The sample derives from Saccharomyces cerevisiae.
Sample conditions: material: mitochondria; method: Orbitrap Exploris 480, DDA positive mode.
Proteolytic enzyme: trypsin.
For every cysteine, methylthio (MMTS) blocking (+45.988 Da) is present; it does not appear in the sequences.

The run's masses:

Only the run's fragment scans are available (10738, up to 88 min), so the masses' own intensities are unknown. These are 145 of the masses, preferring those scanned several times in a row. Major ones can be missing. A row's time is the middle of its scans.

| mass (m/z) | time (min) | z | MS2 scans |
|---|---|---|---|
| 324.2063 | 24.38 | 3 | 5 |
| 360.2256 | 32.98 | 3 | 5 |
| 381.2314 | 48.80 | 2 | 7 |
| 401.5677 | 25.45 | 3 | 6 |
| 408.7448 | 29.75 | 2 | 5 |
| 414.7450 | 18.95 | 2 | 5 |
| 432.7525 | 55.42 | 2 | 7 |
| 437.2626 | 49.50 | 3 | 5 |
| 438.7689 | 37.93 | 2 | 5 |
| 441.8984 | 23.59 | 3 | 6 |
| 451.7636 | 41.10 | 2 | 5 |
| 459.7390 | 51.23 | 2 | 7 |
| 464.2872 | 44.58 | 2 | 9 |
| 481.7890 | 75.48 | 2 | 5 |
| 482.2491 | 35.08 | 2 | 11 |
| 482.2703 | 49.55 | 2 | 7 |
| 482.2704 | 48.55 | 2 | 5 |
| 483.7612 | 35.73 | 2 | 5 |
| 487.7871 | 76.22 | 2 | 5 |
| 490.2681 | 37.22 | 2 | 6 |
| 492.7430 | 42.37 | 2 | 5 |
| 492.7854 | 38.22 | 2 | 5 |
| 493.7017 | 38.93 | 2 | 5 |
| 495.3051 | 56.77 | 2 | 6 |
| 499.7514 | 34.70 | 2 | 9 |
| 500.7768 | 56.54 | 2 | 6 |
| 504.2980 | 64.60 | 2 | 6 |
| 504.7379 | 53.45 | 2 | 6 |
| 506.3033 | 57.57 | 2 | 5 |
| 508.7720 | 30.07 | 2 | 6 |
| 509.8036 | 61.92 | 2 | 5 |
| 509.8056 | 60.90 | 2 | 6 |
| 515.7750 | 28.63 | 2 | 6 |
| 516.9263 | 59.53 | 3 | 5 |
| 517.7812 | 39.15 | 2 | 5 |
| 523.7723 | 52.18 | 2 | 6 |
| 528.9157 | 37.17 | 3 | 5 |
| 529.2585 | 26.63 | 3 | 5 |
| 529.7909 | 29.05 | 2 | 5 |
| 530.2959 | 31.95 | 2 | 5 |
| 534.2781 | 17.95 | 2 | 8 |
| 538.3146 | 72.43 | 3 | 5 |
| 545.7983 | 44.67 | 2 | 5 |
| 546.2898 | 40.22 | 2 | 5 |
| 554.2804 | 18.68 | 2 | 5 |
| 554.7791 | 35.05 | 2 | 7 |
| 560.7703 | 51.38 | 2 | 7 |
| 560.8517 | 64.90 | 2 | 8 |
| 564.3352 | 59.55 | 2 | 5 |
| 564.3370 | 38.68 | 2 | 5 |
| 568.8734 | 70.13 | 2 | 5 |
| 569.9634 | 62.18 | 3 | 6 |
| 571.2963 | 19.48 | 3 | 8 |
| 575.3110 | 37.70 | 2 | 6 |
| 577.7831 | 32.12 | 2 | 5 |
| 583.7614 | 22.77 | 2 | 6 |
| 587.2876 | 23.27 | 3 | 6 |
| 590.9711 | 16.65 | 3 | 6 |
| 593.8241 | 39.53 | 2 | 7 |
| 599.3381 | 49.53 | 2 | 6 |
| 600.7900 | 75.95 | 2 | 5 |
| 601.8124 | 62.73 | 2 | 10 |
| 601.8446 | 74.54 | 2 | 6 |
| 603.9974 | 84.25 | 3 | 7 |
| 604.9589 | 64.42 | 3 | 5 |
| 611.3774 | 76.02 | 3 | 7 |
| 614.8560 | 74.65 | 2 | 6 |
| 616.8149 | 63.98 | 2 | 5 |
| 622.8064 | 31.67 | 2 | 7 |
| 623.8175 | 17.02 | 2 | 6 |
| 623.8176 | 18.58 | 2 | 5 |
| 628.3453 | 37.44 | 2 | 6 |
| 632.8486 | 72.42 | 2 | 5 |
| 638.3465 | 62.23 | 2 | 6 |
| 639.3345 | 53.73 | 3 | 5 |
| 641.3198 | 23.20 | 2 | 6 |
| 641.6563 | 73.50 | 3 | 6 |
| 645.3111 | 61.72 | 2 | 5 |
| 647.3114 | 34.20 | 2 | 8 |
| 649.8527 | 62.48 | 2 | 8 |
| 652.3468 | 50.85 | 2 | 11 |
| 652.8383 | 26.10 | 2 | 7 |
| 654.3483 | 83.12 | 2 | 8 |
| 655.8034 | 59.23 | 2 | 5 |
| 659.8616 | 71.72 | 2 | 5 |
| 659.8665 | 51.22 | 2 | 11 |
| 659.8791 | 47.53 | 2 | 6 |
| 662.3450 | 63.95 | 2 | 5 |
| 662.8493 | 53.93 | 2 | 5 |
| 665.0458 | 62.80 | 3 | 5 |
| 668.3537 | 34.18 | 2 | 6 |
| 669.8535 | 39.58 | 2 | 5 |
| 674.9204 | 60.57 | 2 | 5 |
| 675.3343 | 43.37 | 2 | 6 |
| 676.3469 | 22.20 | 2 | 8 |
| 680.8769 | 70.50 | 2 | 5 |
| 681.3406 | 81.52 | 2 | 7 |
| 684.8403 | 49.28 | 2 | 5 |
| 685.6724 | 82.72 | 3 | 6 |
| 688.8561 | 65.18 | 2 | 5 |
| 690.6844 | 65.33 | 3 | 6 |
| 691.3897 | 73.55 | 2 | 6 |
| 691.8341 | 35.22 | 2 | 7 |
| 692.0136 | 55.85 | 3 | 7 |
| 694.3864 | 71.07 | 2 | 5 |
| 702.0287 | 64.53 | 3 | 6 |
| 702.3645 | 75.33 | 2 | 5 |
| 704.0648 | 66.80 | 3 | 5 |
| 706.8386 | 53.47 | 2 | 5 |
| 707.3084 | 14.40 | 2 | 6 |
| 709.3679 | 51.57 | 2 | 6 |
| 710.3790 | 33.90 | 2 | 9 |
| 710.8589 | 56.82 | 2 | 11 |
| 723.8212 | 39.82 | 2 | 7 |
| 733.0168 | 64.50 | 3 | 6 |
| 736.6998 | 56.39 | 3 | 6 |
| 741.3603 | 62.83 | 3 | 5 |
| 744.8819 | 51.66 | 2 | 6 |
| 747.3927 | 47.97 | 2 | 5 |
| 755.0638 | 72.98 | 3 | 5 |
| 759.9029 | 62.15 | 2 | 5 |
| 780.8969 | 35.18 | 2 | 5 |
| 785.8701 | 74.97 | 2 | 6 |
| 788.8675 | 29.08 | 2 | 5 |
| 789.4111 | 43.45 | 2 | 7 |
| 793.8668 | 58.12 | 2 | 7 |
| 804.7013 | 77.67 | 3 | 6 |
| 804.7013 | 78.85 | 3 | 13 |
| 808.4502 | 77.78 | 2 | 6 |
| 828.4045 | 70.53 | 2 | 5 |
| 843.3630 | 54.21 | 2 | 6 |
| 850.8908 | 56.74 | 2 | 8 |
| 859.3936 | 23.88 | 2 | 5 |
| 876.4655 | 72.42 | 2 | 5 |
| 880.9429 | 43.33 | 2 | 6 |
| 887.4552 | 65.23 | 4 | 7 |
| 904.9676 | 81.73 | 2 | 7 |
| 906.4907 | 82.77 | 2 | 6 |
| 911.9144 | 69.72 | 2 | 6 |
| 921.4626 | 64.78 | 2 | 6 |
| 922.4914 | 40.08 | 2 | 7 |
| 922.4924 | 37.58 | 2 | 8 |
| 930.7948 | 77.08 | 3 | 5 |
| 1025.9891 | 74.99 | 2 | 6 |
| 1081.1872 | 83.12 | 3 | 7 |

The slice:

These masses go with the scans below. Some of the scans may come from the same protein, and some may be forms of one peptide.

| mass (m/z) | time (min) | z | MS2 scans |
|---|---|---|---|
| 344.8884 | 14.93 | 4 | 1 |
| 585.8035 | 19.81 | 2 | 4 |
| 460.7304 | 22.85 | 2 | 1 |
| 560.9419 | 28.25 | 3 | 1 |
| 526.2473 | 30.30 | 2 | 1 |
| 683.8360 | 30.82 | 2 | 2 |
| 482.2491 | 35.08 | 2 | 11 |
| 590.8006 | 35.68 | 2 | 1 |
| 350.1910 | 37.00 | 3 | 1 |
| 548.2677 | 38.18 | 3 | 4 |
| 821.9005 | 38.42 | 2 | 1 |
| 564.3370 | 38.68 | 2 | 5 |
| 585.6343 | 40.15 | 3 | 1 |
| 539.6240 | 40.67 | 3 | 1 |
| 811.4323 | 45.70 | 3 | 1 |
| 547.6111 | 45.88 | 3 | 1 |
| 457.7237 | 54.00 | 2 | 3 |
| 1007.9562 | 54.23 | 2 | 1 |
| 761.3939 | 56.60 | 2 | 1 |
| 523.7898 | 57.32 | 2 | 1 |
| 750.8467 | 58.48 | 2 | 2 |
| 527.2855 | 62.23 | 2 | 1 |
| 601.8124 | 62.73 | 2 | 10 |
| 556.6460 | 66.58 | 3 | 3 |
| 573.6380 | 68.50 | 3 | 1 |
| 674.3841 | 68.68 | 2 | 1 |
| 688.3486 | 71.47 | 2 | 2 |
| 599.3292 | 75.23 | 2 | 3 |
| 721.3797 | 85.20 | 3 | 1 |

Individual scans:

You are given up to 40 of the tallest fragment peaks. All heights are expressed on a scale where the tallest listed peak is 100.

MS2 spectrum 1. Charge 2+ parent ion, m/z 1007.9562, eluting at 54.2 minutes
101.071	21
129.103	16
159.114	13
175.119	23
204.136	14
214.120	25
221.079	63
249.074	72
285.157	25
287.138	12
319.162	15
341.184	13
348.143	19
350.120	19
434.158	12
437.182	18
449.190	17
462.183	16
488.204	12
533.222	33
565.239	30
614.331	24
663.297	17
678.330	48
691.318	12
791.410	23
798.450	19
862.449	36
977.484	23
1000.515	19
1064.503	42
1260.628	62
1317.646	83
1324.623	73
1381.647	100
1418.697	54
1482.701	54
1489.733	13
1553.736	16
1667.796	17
Candidate: CVVNATGPYSDAILQM(+15.99)DR 99%
What each peak is: imm. Q 101.071; y1 175.119; internal-VN 214.120; a2 221.079; b2 249.074; internal-VNA 285.157; internal-NAT 287.138; b3 348.143; y3 437.182; b4 462.183; b5 533.222; y4 565.239; y5-64 614.331; y5 678.330; y12^2+ 691.318; y6 791.410; y7-64 798.450; y7 862.449; y8 977.484; y9-64 1000.515; y9 1064.503; y11-64 1260.628; y12-64 1317.646; y11 1324.623; y12 1381.647; y13-64 1418.697; y13 1482.701; y14-64 1489.733; y14 1553.736; y15 1667.796

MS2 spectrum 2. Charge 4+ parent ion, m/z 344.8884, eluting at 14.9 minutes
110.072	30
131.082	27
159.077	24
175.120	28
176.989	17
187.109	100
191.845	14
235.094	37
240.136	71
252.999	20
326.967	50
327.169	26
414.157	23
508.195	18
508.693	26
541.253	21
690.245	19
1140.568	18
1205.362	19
Candidate: VCISTHCHNDR 99%
What each peak is: imm. H 110.072; y1 175.120; y6^2+ 414.157; y8^2+ 508.195; y4 541.253; y5 690.245

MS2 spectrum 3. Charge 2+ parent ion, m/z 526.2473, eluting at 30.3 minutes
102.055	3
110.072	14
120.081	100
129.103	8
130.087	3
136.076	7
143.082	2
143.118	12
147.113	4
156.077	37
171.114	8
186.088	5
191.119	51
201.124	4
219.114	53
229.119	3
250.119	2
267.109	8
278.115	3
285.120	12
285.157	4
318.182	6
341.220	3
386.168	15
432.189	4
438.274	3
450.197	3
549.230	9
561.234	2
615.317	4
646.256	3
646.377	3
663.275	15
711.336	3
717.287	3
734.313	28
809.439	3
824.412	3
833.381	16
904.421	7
Candidate: FAVANYTEH 99%
What each peak is: imm. E 102.055; imm. H 110.072; imm. F 120.081; imm. Y 136.076; internal-AV-28 143.118; y1 156.077; internal-AV 171.114; internal-AN 186.088; a2 191.119; b2 219.114; internal-NY-28 250.119; y2-18 267.109; internal-NY 278.115; y2 285.120; internal-VAN 285.157; b3 318.182; y3 386.168; internal-ANYT 450.197; y4 549.230; y5 663.275; y6-17 717.287; y6 734.313; y7 833.381; y8 904.421

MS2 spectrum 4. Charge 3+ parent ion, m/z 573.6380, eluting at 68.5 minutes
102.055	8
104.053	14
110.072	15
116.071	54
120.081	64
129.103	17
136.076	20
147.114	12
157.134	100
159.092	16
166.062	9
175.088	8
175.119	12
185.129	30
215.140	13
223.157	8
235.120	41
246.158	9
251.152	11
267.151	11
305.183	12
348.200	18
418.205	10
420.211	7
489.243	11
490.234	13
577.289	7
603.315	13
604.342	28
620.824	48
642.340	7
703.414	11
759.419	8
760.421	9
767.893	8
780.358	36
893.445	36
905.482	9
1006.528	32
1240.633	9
Candidate: ALFFPHLIGTAMDGTK 99%
What each peak is: imm. M 104.053; imm. H 110.072; y2-17^2+ 116.071; imm. F 120.081; y1-18 129.103; y1 147.114; a2 157.134; b2 185.129; internal-HL-28 223.157; internal-PH 235.120; internal-HL 251.152; y3 305.183; y4 420.211; y12^2+ 620.824; y14^2+ 767.893; y8 780.358; y9 893.445; y10 1006.528; y12 1240.633

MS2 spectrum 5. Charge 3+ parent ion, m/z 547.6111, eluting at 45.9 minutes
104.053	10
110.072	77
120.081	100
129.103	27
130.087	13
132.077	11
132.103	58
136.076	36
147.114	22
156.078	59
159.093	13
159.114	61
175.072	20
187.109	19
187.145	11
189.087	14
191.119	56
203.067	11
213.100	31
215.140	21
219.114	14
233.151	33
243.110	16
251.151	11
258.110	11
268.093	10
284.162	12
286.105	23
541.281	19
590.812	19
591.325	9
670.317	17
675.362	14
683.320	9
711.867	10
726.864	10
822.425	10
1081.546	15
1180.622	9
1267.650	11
Candidate: SSSNAIEFVLHGHSR 45%; else EILRSCEIIM(+15.99)DKK picked at isotope +1 5%
What each peak is (best match): imm. H 110.072; imm. F 120.081; b2 175.072; y9^2+ 541.281; y9 1081.546

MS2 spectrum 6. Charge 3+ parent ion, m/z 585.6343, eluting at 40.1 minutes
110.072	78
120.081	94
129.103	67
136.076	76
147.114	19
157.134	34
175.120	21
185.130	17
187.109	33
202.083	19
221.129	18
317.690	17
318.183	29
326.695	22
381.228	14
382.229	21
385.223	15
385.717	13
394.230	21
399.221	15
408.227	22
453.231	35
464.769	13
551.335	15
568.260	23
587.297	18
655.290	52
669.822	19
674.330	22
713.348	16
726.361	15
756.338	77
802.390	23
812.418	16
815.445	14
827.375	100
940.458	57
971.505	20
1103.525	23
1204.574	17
Candidate: KATIHTYLATSDMFR 99%
What each peak is: imm. H 110.072; imm. F 120.081; imm. Y 136.076; internal-LA-28 157.134; y1 175.120; internal-LA 185.130; b6-18^2+ 317.690; b6-17^2+ 318.183; b6^2+ 326.695; b7-18^2+ 399.221; b7^2+ 408.227; y3 453.231; b8^2+ 464.769; b5 551.335; y4 568.260; y5 655.290; y6 756.338; b7 815.445; y7 827.375; y8 940.458; y9 1103.525; y10 1204.574

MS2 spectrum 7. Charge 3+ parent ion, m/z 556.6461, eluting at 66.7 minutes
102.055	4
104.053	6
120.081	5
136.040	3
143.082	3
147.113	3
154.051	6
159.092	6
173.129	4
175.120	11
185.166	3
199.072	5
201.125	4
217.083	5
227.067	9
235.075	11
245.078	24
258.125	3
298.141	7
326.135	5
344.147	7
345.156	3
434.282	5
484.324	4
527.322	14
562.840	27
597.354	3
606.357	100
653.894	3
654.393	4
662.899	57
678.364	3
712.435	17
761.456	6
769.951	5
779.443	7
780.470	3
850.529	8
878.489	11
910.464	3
Candidate: EDVLSAWAGVRPLVR 99%
What each peak is: a1 102.055; imm. W 159.092; internal-LS-28 173.129; y1 175.120; internal-LS 201.125; a2 217.083; b2-18 227.067; b2 245.078; internal-AW 258.125; b3-18 326.135; b3 344.147; internal-SAW 345.156; y8^2+ 434.282; y4 484.324; y9^2+ 527.322; y10^2+ 562.840; y11-18^2+ 597.354; y11^2+ 606.357; y12-18^2+ 653.894; y12-18^2+ isotope 654.393; y12^2+ 662.899; y13^2+ 712.435; y14^2+ 769.951; y8-17 850.529

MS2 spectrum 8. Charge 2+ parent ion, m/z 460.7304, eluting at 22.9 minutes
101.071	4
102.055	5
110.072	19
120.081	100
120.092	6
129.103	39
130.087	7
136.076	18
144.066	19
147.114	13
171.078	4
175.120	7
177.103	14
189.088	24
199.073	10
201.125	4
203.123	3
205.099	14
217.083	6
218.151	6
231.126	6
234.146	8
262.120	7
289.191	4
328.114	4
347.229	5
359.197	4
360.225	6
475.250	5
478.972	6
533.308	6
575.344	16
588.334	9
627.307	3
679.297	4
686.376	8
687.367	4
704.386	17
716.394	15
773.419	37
Candidate: DTEIDLSK 99%
What each peak is: imm. E 102.055; y1-18 129.103; y1-17 130.087; y1 147.114; a2 189.088; b2-18 199.073; b2 217.083; y2 234.146; b3-18 328.114; y3 347.229; y5 575.344; y6-18 686.376; y6 704.386

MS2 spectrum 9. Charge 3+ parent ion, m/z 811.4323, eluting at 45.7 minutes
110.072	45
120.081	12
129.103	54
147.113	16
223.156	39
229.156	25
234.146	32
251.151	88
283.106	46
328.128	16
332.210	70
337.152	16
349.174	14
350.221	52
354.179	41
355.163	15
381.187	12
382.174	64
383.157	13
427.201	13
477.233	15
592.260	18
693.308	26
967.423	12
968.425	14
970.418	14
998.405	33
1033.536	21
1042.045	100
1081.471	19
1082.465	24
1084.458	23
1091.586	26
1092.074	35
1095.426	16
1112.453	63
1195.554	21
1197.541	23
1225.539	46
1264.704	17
Candidate: HLVPQGNGYSLYIRPTMIGTSK 60%
What each peak is: imm. H 110.072; y1-18 129.103; y1 147.113; a2 223.156; y2 234.146; b2 251.151; b3-18 332.210; b3 350.221; y19-17^2+ 1033.536; y19^2+ 1042.045

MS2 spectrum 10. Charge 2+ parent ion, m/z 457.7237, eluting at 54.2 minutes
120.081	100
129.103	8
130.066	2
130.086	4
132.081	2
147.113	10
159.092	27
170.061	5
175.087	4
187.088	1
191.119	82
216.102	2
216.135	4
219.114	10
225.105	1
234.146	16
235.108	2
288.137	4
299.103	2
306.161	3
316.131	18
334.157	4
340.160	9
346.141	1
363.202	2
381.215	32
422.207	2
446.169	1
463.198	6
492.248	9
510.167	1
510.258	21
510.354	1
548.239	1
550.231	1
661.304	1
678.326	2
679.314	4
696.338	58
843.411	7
Candidate: AFWEFSK 99%
What each peak is: imm. F 120.081; y1-18 129.103; y1-17 130.086; y1 147.113; imm. W 159.092; a2 191.119; y2-18 216.135; b2 219.114; y2 234.146; internal-FS 235.108; internal-WE-28 288.137; internal-FW-28 306.161; internal-WE 316.131; internal-FW 334.157; y5-17^2+ 340.160; y3-18 363.202; y3 381.215; y6^2+ 422.207; internal-FWE 463.198; y4-18 492.248; y4 510.258; internal-WEFS 550.231; y5-18 678.326; y5-17 679.314; y5 696.338; y6 843.411

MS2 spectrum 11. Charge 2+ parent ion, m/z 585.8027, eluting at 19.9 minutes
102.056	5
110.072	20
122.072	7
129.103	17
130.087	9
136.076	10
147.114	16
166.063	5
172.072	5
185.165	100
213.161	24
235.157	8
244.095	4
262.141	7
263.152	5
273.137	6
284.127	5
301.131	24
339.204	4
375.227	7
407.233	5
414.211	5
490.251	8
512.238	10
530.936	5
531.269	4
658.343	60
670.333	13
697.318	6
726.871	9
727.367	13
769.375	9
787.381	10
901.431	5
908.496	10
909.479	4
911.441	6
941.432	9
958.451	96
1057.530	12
Candidate: LVGNEPADIDK 99%
What each peak is: imm. E 102.056; y1-18 129.103; y1-17 130.087; y1 147.114; internal-GN 172.072; a2 185.165; b2 213.161; internal-NE 244.095; y2 262.141; internal-PAD 284.127; y3 375.227; y4 490.251; internal-PADID 512.238; y6 658.343; y7-18 769.375; y7 787.381; y8 901.431; b9 909.479; y9-17 941.432; y9 958.451; y10 1057.530

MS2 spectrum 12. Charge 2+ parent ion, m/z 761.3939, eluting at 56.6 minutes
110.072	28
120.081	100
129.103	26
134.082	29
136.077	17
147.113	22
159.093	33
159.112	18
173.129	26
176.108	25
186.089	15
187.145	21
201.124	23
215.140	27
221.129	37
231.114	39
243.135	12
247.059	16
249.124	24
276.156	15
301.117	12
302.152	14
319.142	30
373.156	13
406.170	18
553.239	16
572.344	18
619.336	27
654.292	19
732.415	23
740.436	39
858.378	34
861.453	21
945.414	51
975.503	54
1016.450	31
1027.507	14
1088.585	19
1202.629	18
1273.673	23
Candidate: FTANLNEITEIEK 99%
What each peak is: imm. F 120.081; y1-18 129.103; y1 147.113; internal-AN 186.089; internal-IT-28 187.145; internal-IT 215.140; a2 221.129; b2-18 231.114; internal-EI 243.135; b2 249.124; y2 276.156; b3-18 302.152; y5 619.336; y6 732.415; y7 861.453; y8 975.503; y9 1088.585; y10 1202.629; y11 1273.673

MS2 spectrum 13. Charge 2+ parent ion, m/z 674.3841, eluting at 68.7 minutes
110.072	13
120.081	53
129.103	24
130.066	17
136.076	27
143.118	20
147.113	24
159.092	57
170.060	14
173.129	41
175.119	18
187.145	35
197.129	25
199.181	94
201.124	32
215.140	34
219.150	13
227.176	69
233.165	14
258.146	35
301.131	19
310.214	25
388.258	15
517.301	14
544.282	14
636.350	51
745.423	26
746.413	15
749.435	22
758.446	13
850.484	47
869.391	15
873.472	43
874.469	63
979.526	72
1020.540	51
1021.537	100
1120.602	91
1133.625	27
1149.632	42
Candidate: LTLFDQLELQK 90%
What each peak is: imm. F 120.081; y1-18 129.103; y1 147.113; a2 187.145; b2-18 197.129; b2 215.140; y2-17 258.146; b3-18 310.214; y3 388.258; y4 517.301; y6 758.446; y7 873.472; y8 1020.540; y9 1133.625

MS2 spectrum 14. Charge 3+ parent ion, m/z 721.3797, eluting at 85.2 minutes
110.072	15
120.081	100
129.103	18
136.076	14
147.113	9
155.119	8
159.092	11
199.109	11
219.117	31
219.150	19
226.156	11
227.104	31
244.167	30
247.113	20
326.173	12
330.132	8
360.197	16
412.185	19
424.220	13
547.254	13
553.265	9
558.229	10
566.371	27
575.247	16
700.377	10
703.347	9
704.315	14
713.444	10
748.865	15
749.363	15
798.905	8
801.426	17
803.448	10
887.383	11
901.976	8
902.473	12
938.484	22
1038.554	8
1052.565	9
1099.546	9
Candidate: M(+15.99)VIPSIGVHIVLPSFYCPK 90%
What each peak is: imm. H 110.072; imm. F 120.081; y1-18 129.103; imm. Y 136.076; y1 147.113; a2 219.117; y2-18 226.156; y2 244.167; b2 247.113; b3 360.197; y14-17^2+ 801.426; y7 887.383; y16^2+ 901.976; y16^2+ isotope 902.473; y9 1099.546

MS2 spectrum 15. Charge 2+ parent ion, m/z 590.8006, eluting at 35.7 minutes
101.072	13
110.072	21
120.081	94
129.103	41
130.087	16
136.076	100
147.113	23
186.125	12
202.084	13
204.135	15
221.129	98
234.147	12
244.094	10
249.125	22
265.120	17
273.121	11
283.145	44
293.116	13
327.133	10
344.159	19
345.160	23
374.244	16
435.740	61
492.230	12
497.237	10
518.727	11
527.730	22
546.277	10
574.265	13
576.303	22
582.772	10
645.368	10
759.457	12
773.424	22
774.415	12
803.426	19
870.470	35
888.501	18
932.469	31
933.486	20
Candidate: TFENLSDNIK 85%; else FYPGENVGIGK 10%
What each peak is (best match): imm. F 120.081; y1-18 129.103; y1-17 130.087; y1 147.113; a2 221.129; b2 249.125; y3 374.244; y5 576.303; y7 803.426; y8 932.469

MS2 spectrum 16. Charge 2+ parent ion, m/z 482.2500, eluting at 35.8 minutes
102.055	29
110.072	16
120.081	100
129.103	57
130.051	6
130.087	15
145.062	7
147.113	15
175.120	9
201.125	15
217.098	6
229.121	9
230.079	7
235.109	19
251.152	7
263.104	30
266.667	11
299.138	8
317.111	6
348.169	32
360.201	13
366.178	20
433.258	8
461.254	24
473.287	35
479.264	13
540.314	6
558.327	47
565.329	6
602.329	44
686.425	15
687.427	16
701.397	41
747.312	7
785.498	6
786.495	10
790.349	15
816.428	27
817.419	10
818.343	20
Candidate: FDVEIANR 99%
What each peak is: imm. E 102.055; imm. F 120.081; y1 175.120; internal-VE-28 201.125; internal-VE 229.121; a2 235.109; b2 263.104; y3 360.201; y4 473.287; y5 602.329; y6 701.397; y7 816.428

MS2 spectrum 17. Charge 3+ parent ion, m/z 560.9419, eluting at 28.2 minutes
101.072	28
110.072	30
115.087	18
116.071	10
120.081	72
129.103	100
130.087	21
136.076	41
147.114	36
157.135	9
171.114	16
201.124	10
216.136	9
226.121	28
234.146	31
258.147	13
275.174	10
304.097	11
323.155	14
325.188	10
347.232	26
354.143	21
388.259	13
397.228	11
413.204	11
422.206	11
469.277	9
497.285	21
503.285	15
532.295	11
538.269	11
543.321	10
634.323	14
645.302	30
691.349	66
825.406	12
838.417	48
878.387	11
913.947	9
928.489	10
Candidate: YKHTDPTFGMDLQK 99%
What each peak is: imm. Q 101.072; imm. H 110.072; imm. F 120.081; y1-18 129.103; y1-17 130.087; imm. Y 136.076; y1 147.114; y2-17 258.147; y2 275.174; internal-GMD 304.097; b5^2+ 323.155; internal-HTD 354.143; y3 388.259; b7-18^2+ 413.204; b7^2+ 422.206; y4 503.285; y5 634.323; b5 645.302; y6 691.349; y7 838.417

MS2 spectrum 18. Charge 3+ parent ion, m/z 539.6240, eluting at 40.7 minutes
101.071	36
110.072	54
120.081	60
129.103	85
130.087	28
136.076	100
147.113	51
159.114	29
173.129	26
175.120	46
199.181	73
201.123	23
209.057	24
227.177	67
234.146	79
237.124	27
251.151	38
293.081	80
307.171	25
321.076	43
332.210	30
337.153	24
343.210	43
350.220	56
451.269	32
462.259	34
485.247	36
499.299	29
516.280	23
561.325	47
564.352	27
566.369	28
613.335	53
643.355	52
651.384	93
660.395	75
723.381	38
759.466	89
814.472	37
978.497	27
Candidate: HLVPQGNGYSLYIR 90%
What each peak is: imm. Q 101.071; imm. H 110.072; imm. Y 136.076; y1 175.120; b2 251.151; b3-18 332.210; b3 350.220; y3 451.269; y4 564.352; y5 651.384

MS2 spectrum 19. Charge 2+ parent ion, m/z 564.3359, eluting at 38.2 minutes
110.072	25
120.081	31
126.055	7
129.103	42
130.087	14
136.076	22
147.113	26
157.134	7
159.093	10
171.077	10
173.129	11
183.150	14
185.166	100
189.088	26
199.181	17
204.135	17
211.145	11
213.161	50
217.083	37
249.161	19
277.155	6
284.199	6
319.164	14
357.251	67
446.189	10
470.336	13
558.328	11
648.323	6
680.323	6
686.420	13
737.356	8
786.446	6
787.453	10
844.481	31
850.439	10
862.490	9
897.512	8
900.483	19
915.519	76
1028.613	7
Candidate: VLAGTTDIPLK 99%
What each peak is: y1-18 129.103; y1-17 130.087; y1 147.113; internal-IP-28 183.150; a2 185.166; internal-TD-28 189.088; internal-IP 211.145; b2 213.161; internal-TD 217.083; b3 284.199; y3 357.251; y4 470.336; y7 787.453; y8 844.481; y9-18 897.512; y9 915.519; y10 1028.613

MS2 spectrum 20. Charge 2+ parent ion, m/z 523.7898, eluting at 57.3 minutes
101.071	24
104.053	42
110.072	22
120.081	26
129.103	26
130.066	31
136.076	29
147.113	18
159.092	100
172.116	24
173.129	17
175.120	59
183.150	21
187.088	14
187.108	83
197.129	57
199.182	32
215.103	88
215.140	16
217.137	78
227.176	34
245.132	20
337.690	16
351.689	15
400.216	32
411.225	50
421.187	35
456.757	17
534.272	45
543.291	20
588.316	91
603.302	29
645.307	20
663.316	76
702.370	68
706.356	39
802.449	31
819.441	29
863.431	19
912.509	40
Candidate: MLTIPWSAK 45%
What each peak is: imm. M 104.053; y1-18 129.103; y1 147.113; imm. W 159.092; a2 217.137; b2 245.132; y5 588.316; y7 802.449

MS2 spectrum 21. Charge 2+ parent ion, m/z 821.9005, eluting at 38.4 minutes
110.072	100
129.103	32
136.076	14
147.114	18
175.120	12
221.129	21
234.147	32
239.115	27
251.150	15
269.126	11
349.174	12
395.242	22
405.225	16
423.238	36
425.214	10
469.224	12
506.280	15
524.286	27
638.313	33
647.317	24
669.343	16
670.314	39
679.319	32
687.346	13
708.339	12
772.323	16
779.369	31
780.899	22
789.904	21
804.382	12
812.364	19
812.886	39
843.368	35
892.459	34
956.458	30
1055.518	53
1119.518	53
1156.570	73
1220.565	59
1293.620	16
Candidate: ATIHTYLATSDM(+15.99)FR 99%
What each peak is: imm. H 110.072; imm. Y 136.076; y1 175.120; internal-HT 239.115; internal-IH 251.150; a4 395.242; b4-18 405.225; b4 423.238; y3 469.224; b5-18 506.280; b5 524.286; y11-64^2+ 647.317; b6-18 669.343; y11-18^2+ 670.314; y11^2+ 679.319; b6 687.346; y6 772.323; y7-64 779.369; prec-64^2+ 789.904; prec-18^2+ 812.886; y7 843.368; y8-64 892.459; y8 956.458; y9-64 1055.518; y9 1119.518; b11-18 1156.570; y10 1220.565; y11-64 1293.620

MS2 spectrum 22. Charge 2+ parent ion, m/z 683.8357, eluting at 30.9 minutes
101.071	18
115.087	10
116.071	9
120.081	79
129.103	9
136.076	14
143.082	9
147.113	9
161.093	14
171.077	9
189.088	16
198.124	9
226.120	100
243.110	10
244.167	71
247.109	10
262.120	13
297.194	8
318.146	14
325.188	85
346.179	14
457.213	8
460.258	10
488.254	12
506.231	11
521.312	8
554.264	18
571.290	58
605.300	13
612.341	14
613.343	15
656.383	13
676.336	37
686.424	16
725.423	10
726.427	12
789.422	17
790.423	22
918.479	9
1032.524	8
Candidate: STFNQIAVM(+15.99)DPK 99%
What each peak is: imm. Q 101.071; imm. F 120.081; y1-18 129.103; y1 147.113; a2 161.093; b2-18 171.077; b2 189.088; y2 244.167; b3-18 318.146; y4 506.231; y5 605.300; y6-64 612.341; y6 676.336; y7-64 725.423; y7 789.422

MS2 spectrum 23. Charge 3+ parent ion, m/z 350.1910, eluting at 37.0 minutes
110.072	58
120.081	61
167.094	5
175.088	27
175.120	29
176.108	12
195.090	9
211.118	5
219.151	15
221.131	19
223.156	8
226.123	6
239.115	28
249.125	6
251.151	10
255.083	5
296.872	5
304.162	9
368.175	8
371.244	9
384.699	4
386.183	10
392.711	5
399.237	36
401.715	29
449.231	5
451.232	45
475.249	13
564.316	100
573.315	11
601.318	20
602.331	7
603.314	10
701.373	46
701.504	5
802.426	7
Candidate: VFTHLFER 99%
What each peak is: imm. H 110.072; imm. F 120.081; y1 175.120; internal-TH-28 211.118; a2 219.151; internal-FT-28 221.131; internal-HL-28 223.156; y3^2+ 226.123; internal-TH 239.115; internal-FT 249.125; internal-HL 251.151; y2 304.162; internal-FTH-18 368.175; internal-FTH 386.183; y6-18^2+ 392.711; y6^2+ 401.715; y3 451.232; y7^2+ 475.249; y4 564.316; y5 701.373; y6 802.426

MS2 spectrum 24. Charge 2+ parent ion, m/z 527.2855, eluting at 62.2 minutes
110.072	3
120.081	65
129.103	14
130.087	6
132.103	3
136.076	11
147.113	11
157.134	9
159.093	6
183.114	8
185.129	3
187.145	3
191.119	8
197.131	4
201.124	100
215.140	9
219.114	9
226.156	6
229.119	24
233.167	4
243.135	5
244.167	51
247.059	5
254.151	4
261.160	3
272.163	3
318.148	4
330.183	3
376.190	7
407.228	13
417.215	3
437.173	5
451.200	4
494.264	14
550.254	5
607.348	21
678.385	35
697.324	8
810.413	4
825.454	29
Candidate: DLFALSYPK 99%
What each peak is: imm. F 120.081; y1-18 129.103; y1-17 130.087; imm. Y 136.076; y1 147.113; internal-AL-28 157.134; internal-AL 185.129; internal-FA-28 191.119; a2 201.124; internal-FA 219.114; y2-18 226.156; b2 229.119; internal-LF-28 233.167; y2 244.167; internal-ALS-18 254.151; internal-LF 261.160; internal-ALS 272.163; b3 376.190; y3 407.228; y4 494.264; y5 607.348; y6 678.385; b7 810.413; y7 825.454

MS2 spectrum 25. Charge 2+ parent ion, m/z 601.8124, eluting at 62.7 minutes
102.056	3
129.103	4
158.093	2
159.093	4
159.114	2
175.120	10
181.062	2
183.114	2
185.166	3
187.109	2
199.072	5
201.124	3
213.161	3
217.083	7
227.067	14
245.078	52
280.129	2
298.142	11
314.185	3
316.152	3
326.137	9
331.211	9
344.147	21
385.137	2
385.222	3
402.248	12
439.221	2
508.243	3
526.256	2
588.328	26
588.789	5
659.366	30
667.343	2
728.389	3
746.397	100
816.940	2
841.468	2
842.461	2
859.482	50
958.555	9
Against scan 7, the neutral mass is about 465.31 Da lighter. Recurring here: scan 7's b2, b3 and y1.
Candidate: EDVLSAWAGVR 99%
What each peak is: a1 102.056; y1-17 158.093; imm. W 159.093; y1 175.120; internal-LS-18 183.114; internal-VL-28 185.166; internal-LS 201.124; internal-VL 213.161; a2 217.083; b2-18 227.067; b2 245.078; y3-17 314.185; a3 316.152; b3-18 326.137; y3 331.211; b3 344.147; y4-17 385.222; y4 402.248; b4-18 439.221; b5-18 526.256; y5 588.328; y6 659.366; y7-18 728.389; y7 746.397; y8-18 841.468; y8-17 842.461; y8 859.482; y9 958.555

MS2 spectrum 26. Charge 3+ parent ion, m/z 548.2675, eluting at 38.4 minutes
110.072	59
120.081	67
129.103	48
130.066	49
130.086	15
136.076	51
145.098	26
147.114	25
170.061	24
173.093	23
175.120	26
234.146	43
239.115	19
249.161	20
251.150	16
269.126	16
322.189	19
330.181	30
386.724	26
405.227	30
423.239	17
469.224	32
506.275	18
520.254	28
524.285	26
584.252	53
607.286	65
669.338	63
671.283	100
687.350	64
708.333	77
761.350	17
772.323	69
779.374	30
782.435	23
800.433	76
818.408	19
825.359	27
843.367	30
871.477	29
Same neutral mass as scan 21, at another charge and at about the same time. The peaks in common include scan 21's b4, b5, b6, y1, y3 and y7.
Candidate: ATIHTYLATSDM(+15.99)FR 99%
What each peak is: imm. H 110.072; imm. F 120.081; imm. Y 136.076; a2 145.098; b2 173.093; y1 175.120; internal-HT 239.115; internal-IH 251.150; y2 322.189; b4-18 405.227; b4 423.239; y3 469.224; b5-18 506.275; y4-64 520.254; b5 524.285; y4 584.252; y5-64 607.286; b6-18 669.338; y5 671.283; b6 687.350; y6-64 708.333; y7-64 779.374; b7 800.433; y7-18 825.359; y7 843.367; b8 871.477

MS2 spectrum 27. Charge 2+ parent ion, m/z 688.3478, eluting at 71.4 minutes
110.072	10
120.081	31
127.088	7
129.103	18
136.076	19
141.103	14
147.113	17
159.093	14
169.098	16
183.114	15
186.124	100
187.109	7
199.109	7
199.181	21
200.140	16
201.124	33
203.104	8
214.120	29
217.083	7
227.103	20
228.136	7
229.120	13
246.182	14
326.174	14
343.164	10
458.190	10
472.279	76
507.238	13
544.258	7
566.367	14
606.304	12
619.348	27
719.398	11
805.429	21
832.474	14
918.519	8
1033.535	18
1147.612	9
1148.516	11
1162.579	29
Candidate: NVEDLWFPEVK 99%
What each peak is: imm. F 120.081; y1-18 129.103; y1 147.113; imm. W 159.093; a2 186.124; internal-PE-28 199.109; internal-VE-28 201.124; b2 214.120; internal-PE 227.103; internal-VE 229.120; y2 246.182; internal-PEV 326.174; b3 343.164; b4 458.190; y4 472.279; y5 619.348; y6 805.429; y7 918.519; y8 1033.535; y9 1162.579

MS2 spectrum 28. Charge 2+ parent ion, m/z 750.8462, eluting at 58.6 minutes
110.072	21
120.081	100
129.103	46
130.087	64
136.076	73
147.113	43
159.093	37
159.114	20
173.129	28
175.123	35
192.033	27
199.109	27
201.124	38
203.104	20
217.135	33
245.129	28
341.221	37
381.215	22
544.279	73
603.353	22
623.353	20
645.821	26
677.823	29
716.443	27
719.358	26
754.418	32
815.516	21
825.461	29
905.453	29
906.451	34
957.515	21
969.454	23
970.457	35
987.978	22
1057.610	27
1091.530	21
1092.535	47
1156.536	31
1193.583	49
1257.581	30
Candidate: FPTWDQLQYM(+15.99)R 60%
What each peak is: imm. F 120.081; imm. Y 136.076; imm. W 159.093; a2 217.135; b2 245.129; y7-64 905.453; y7 969.454; y8-64 1091.530

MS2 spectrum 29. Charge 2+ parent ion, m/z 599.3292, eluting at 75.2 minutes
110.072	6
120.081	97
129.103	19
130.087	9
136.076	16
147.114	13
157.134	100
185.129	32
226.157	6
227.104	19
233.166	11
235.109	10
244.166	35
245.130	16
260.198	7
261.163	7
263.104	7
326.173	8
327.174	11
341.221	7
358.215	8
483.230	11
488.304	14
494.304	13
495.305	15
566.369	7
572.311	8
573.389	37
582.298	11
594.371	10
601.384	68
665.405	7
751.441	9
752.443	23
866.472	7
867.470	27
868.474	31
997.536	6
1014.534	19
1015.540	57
Candidate: ALFDSAVSFLK 99%
What each peak is: imm. F 120.081; y1-18 129.103; y1-17 130.087; y1 147.114; a2 157.134; b2 185.129; y2 260.198; y4 494.304; y7 751.441; y8 866.472

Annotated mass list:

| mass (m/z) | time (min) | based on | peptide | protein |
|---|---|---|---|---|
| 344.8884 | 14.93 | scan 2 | VCISTHCHNDR | LEU4 (or a close relative) |
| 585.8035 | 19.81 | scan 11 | LVGNEPADIDK | FMP46 |
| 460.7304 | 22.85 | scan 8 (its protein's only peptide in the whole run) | DTEIDLSK | TSC13 (rests on one peptide) |
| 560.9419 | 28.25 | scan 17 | YKHTDPTFGMDLQK | FMP46 |
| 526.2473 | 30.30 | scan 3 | FAVANYTEH | LEU4 |
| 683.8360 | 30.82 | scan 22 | STFNQIAVM(+15.99)DPK | GUT2 |
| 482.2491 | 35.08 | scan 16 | FDVEIANR | FMP46 |
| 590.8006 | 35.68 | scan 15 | TFENLSDNIK | ICT1 |
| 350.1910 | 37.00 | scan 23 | VFTHLFER | ICT1 |
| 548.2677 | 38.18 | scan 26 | ATIHTYLATSDM(+15.99)FR | LEU4 (or a close relative) |
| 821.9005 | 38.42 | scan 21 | ATIHTYLATSDM(+15.99)FR | LEU4 (or a close relative) |
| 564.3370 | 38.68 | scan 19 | VLAGTTDIPLK | GUT2 |
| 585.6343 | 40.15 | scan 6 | KATIHTYLATSDMFR | LEU4 |
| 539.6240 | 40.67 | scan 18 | HLVPQGNGYSLYIR | BAT1 |
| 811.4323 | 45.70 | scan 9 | HLVPQGNGYSLYIRPTMIGTSK (uncertain) | BAT1, if the peptide is right |
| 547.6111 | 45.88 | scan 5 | SSSNAIEFVLHGHSR (only a guess) | Conserved protein (A6ZY90), if the peptide is right |
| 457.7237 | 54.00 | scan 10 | AFWEFSK | GUT2 |
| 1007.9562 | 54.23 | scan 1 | CVVNATGPYSDAILQM(+15.99)DR | GUT2 |
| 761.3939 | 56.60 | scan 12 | FTANLNEITEIEK | OSH3 |
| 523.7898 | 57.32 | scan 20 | MLTIPWSAK (only a guess) | BAT1, if the peptide is right |
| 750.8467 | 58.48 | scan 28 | FPTWDQLQYM(+15.99)R (uncertain) | FMP46, if the peptide is right |
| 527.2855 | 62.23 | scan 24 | DLFALSYPK | OSH3 |
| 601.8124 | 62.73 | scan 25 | EDVLSAWAGVR | GUT2 |
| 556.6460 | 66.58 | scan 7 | EDVLSAWAGVRPLVR | GUT2 |
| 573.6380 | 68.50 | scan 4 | ALFFPHLIGTAMDGTK | ATP10 |
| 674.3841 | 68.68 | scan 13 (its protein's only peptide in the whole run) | LTLFDQLELQK | MIC19 (rests on one peptide) |
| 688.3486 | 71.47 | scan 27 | NVEDLWFPEVK | RHO4 |
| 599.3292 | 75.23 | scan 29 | ALFDSAVSFLK | PEX14 |
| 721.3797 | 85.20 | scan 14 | M(+15.99)VIPSIGVHIVLPSFYCPK | GUT2 |

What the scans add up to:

- Scans 1, 7, 10, 14, 19, 22 and 25: 7 peptides of Glycerol-3-phosphate dehydrogenase, mitochondrial (GUT2, P32191). These scans cover residues 123-129, 279-296, 314-344, 368-378 and 409-423 of its 649 residues.
- Scans 2, 3, 6, 21 and 26: 4 peptides of 2-isopropylmalate synthase (LEU4, P06208). These scans cover residues 150-164, 270-280 and 533-541 of its 619 residues. 2 of the peptides could also come from a close relative.
- Scans 11, 16 and 17: 3 peptides of Putative redox protein FMP46, mitochondrial (FMP46, P36141). These scans cover residues 42-49, 83-96 and 117-127 of its 133 residues. Scan 28 may belong here too.
- Scans 12 and 24: 2 peptides of Oxysterol-binding protein homolog 3 (OSH3, P38713). These scans cover residues 617-625 and 900-912 of its 996 residues.
- Scans 15 and 23: 2 peptides of 1-acylglycerol-3-phosphate O-acyltransferase ICT1 (ICT1, Q12385). These scans cover residues 89-98 and 307-314 of its 394 residues.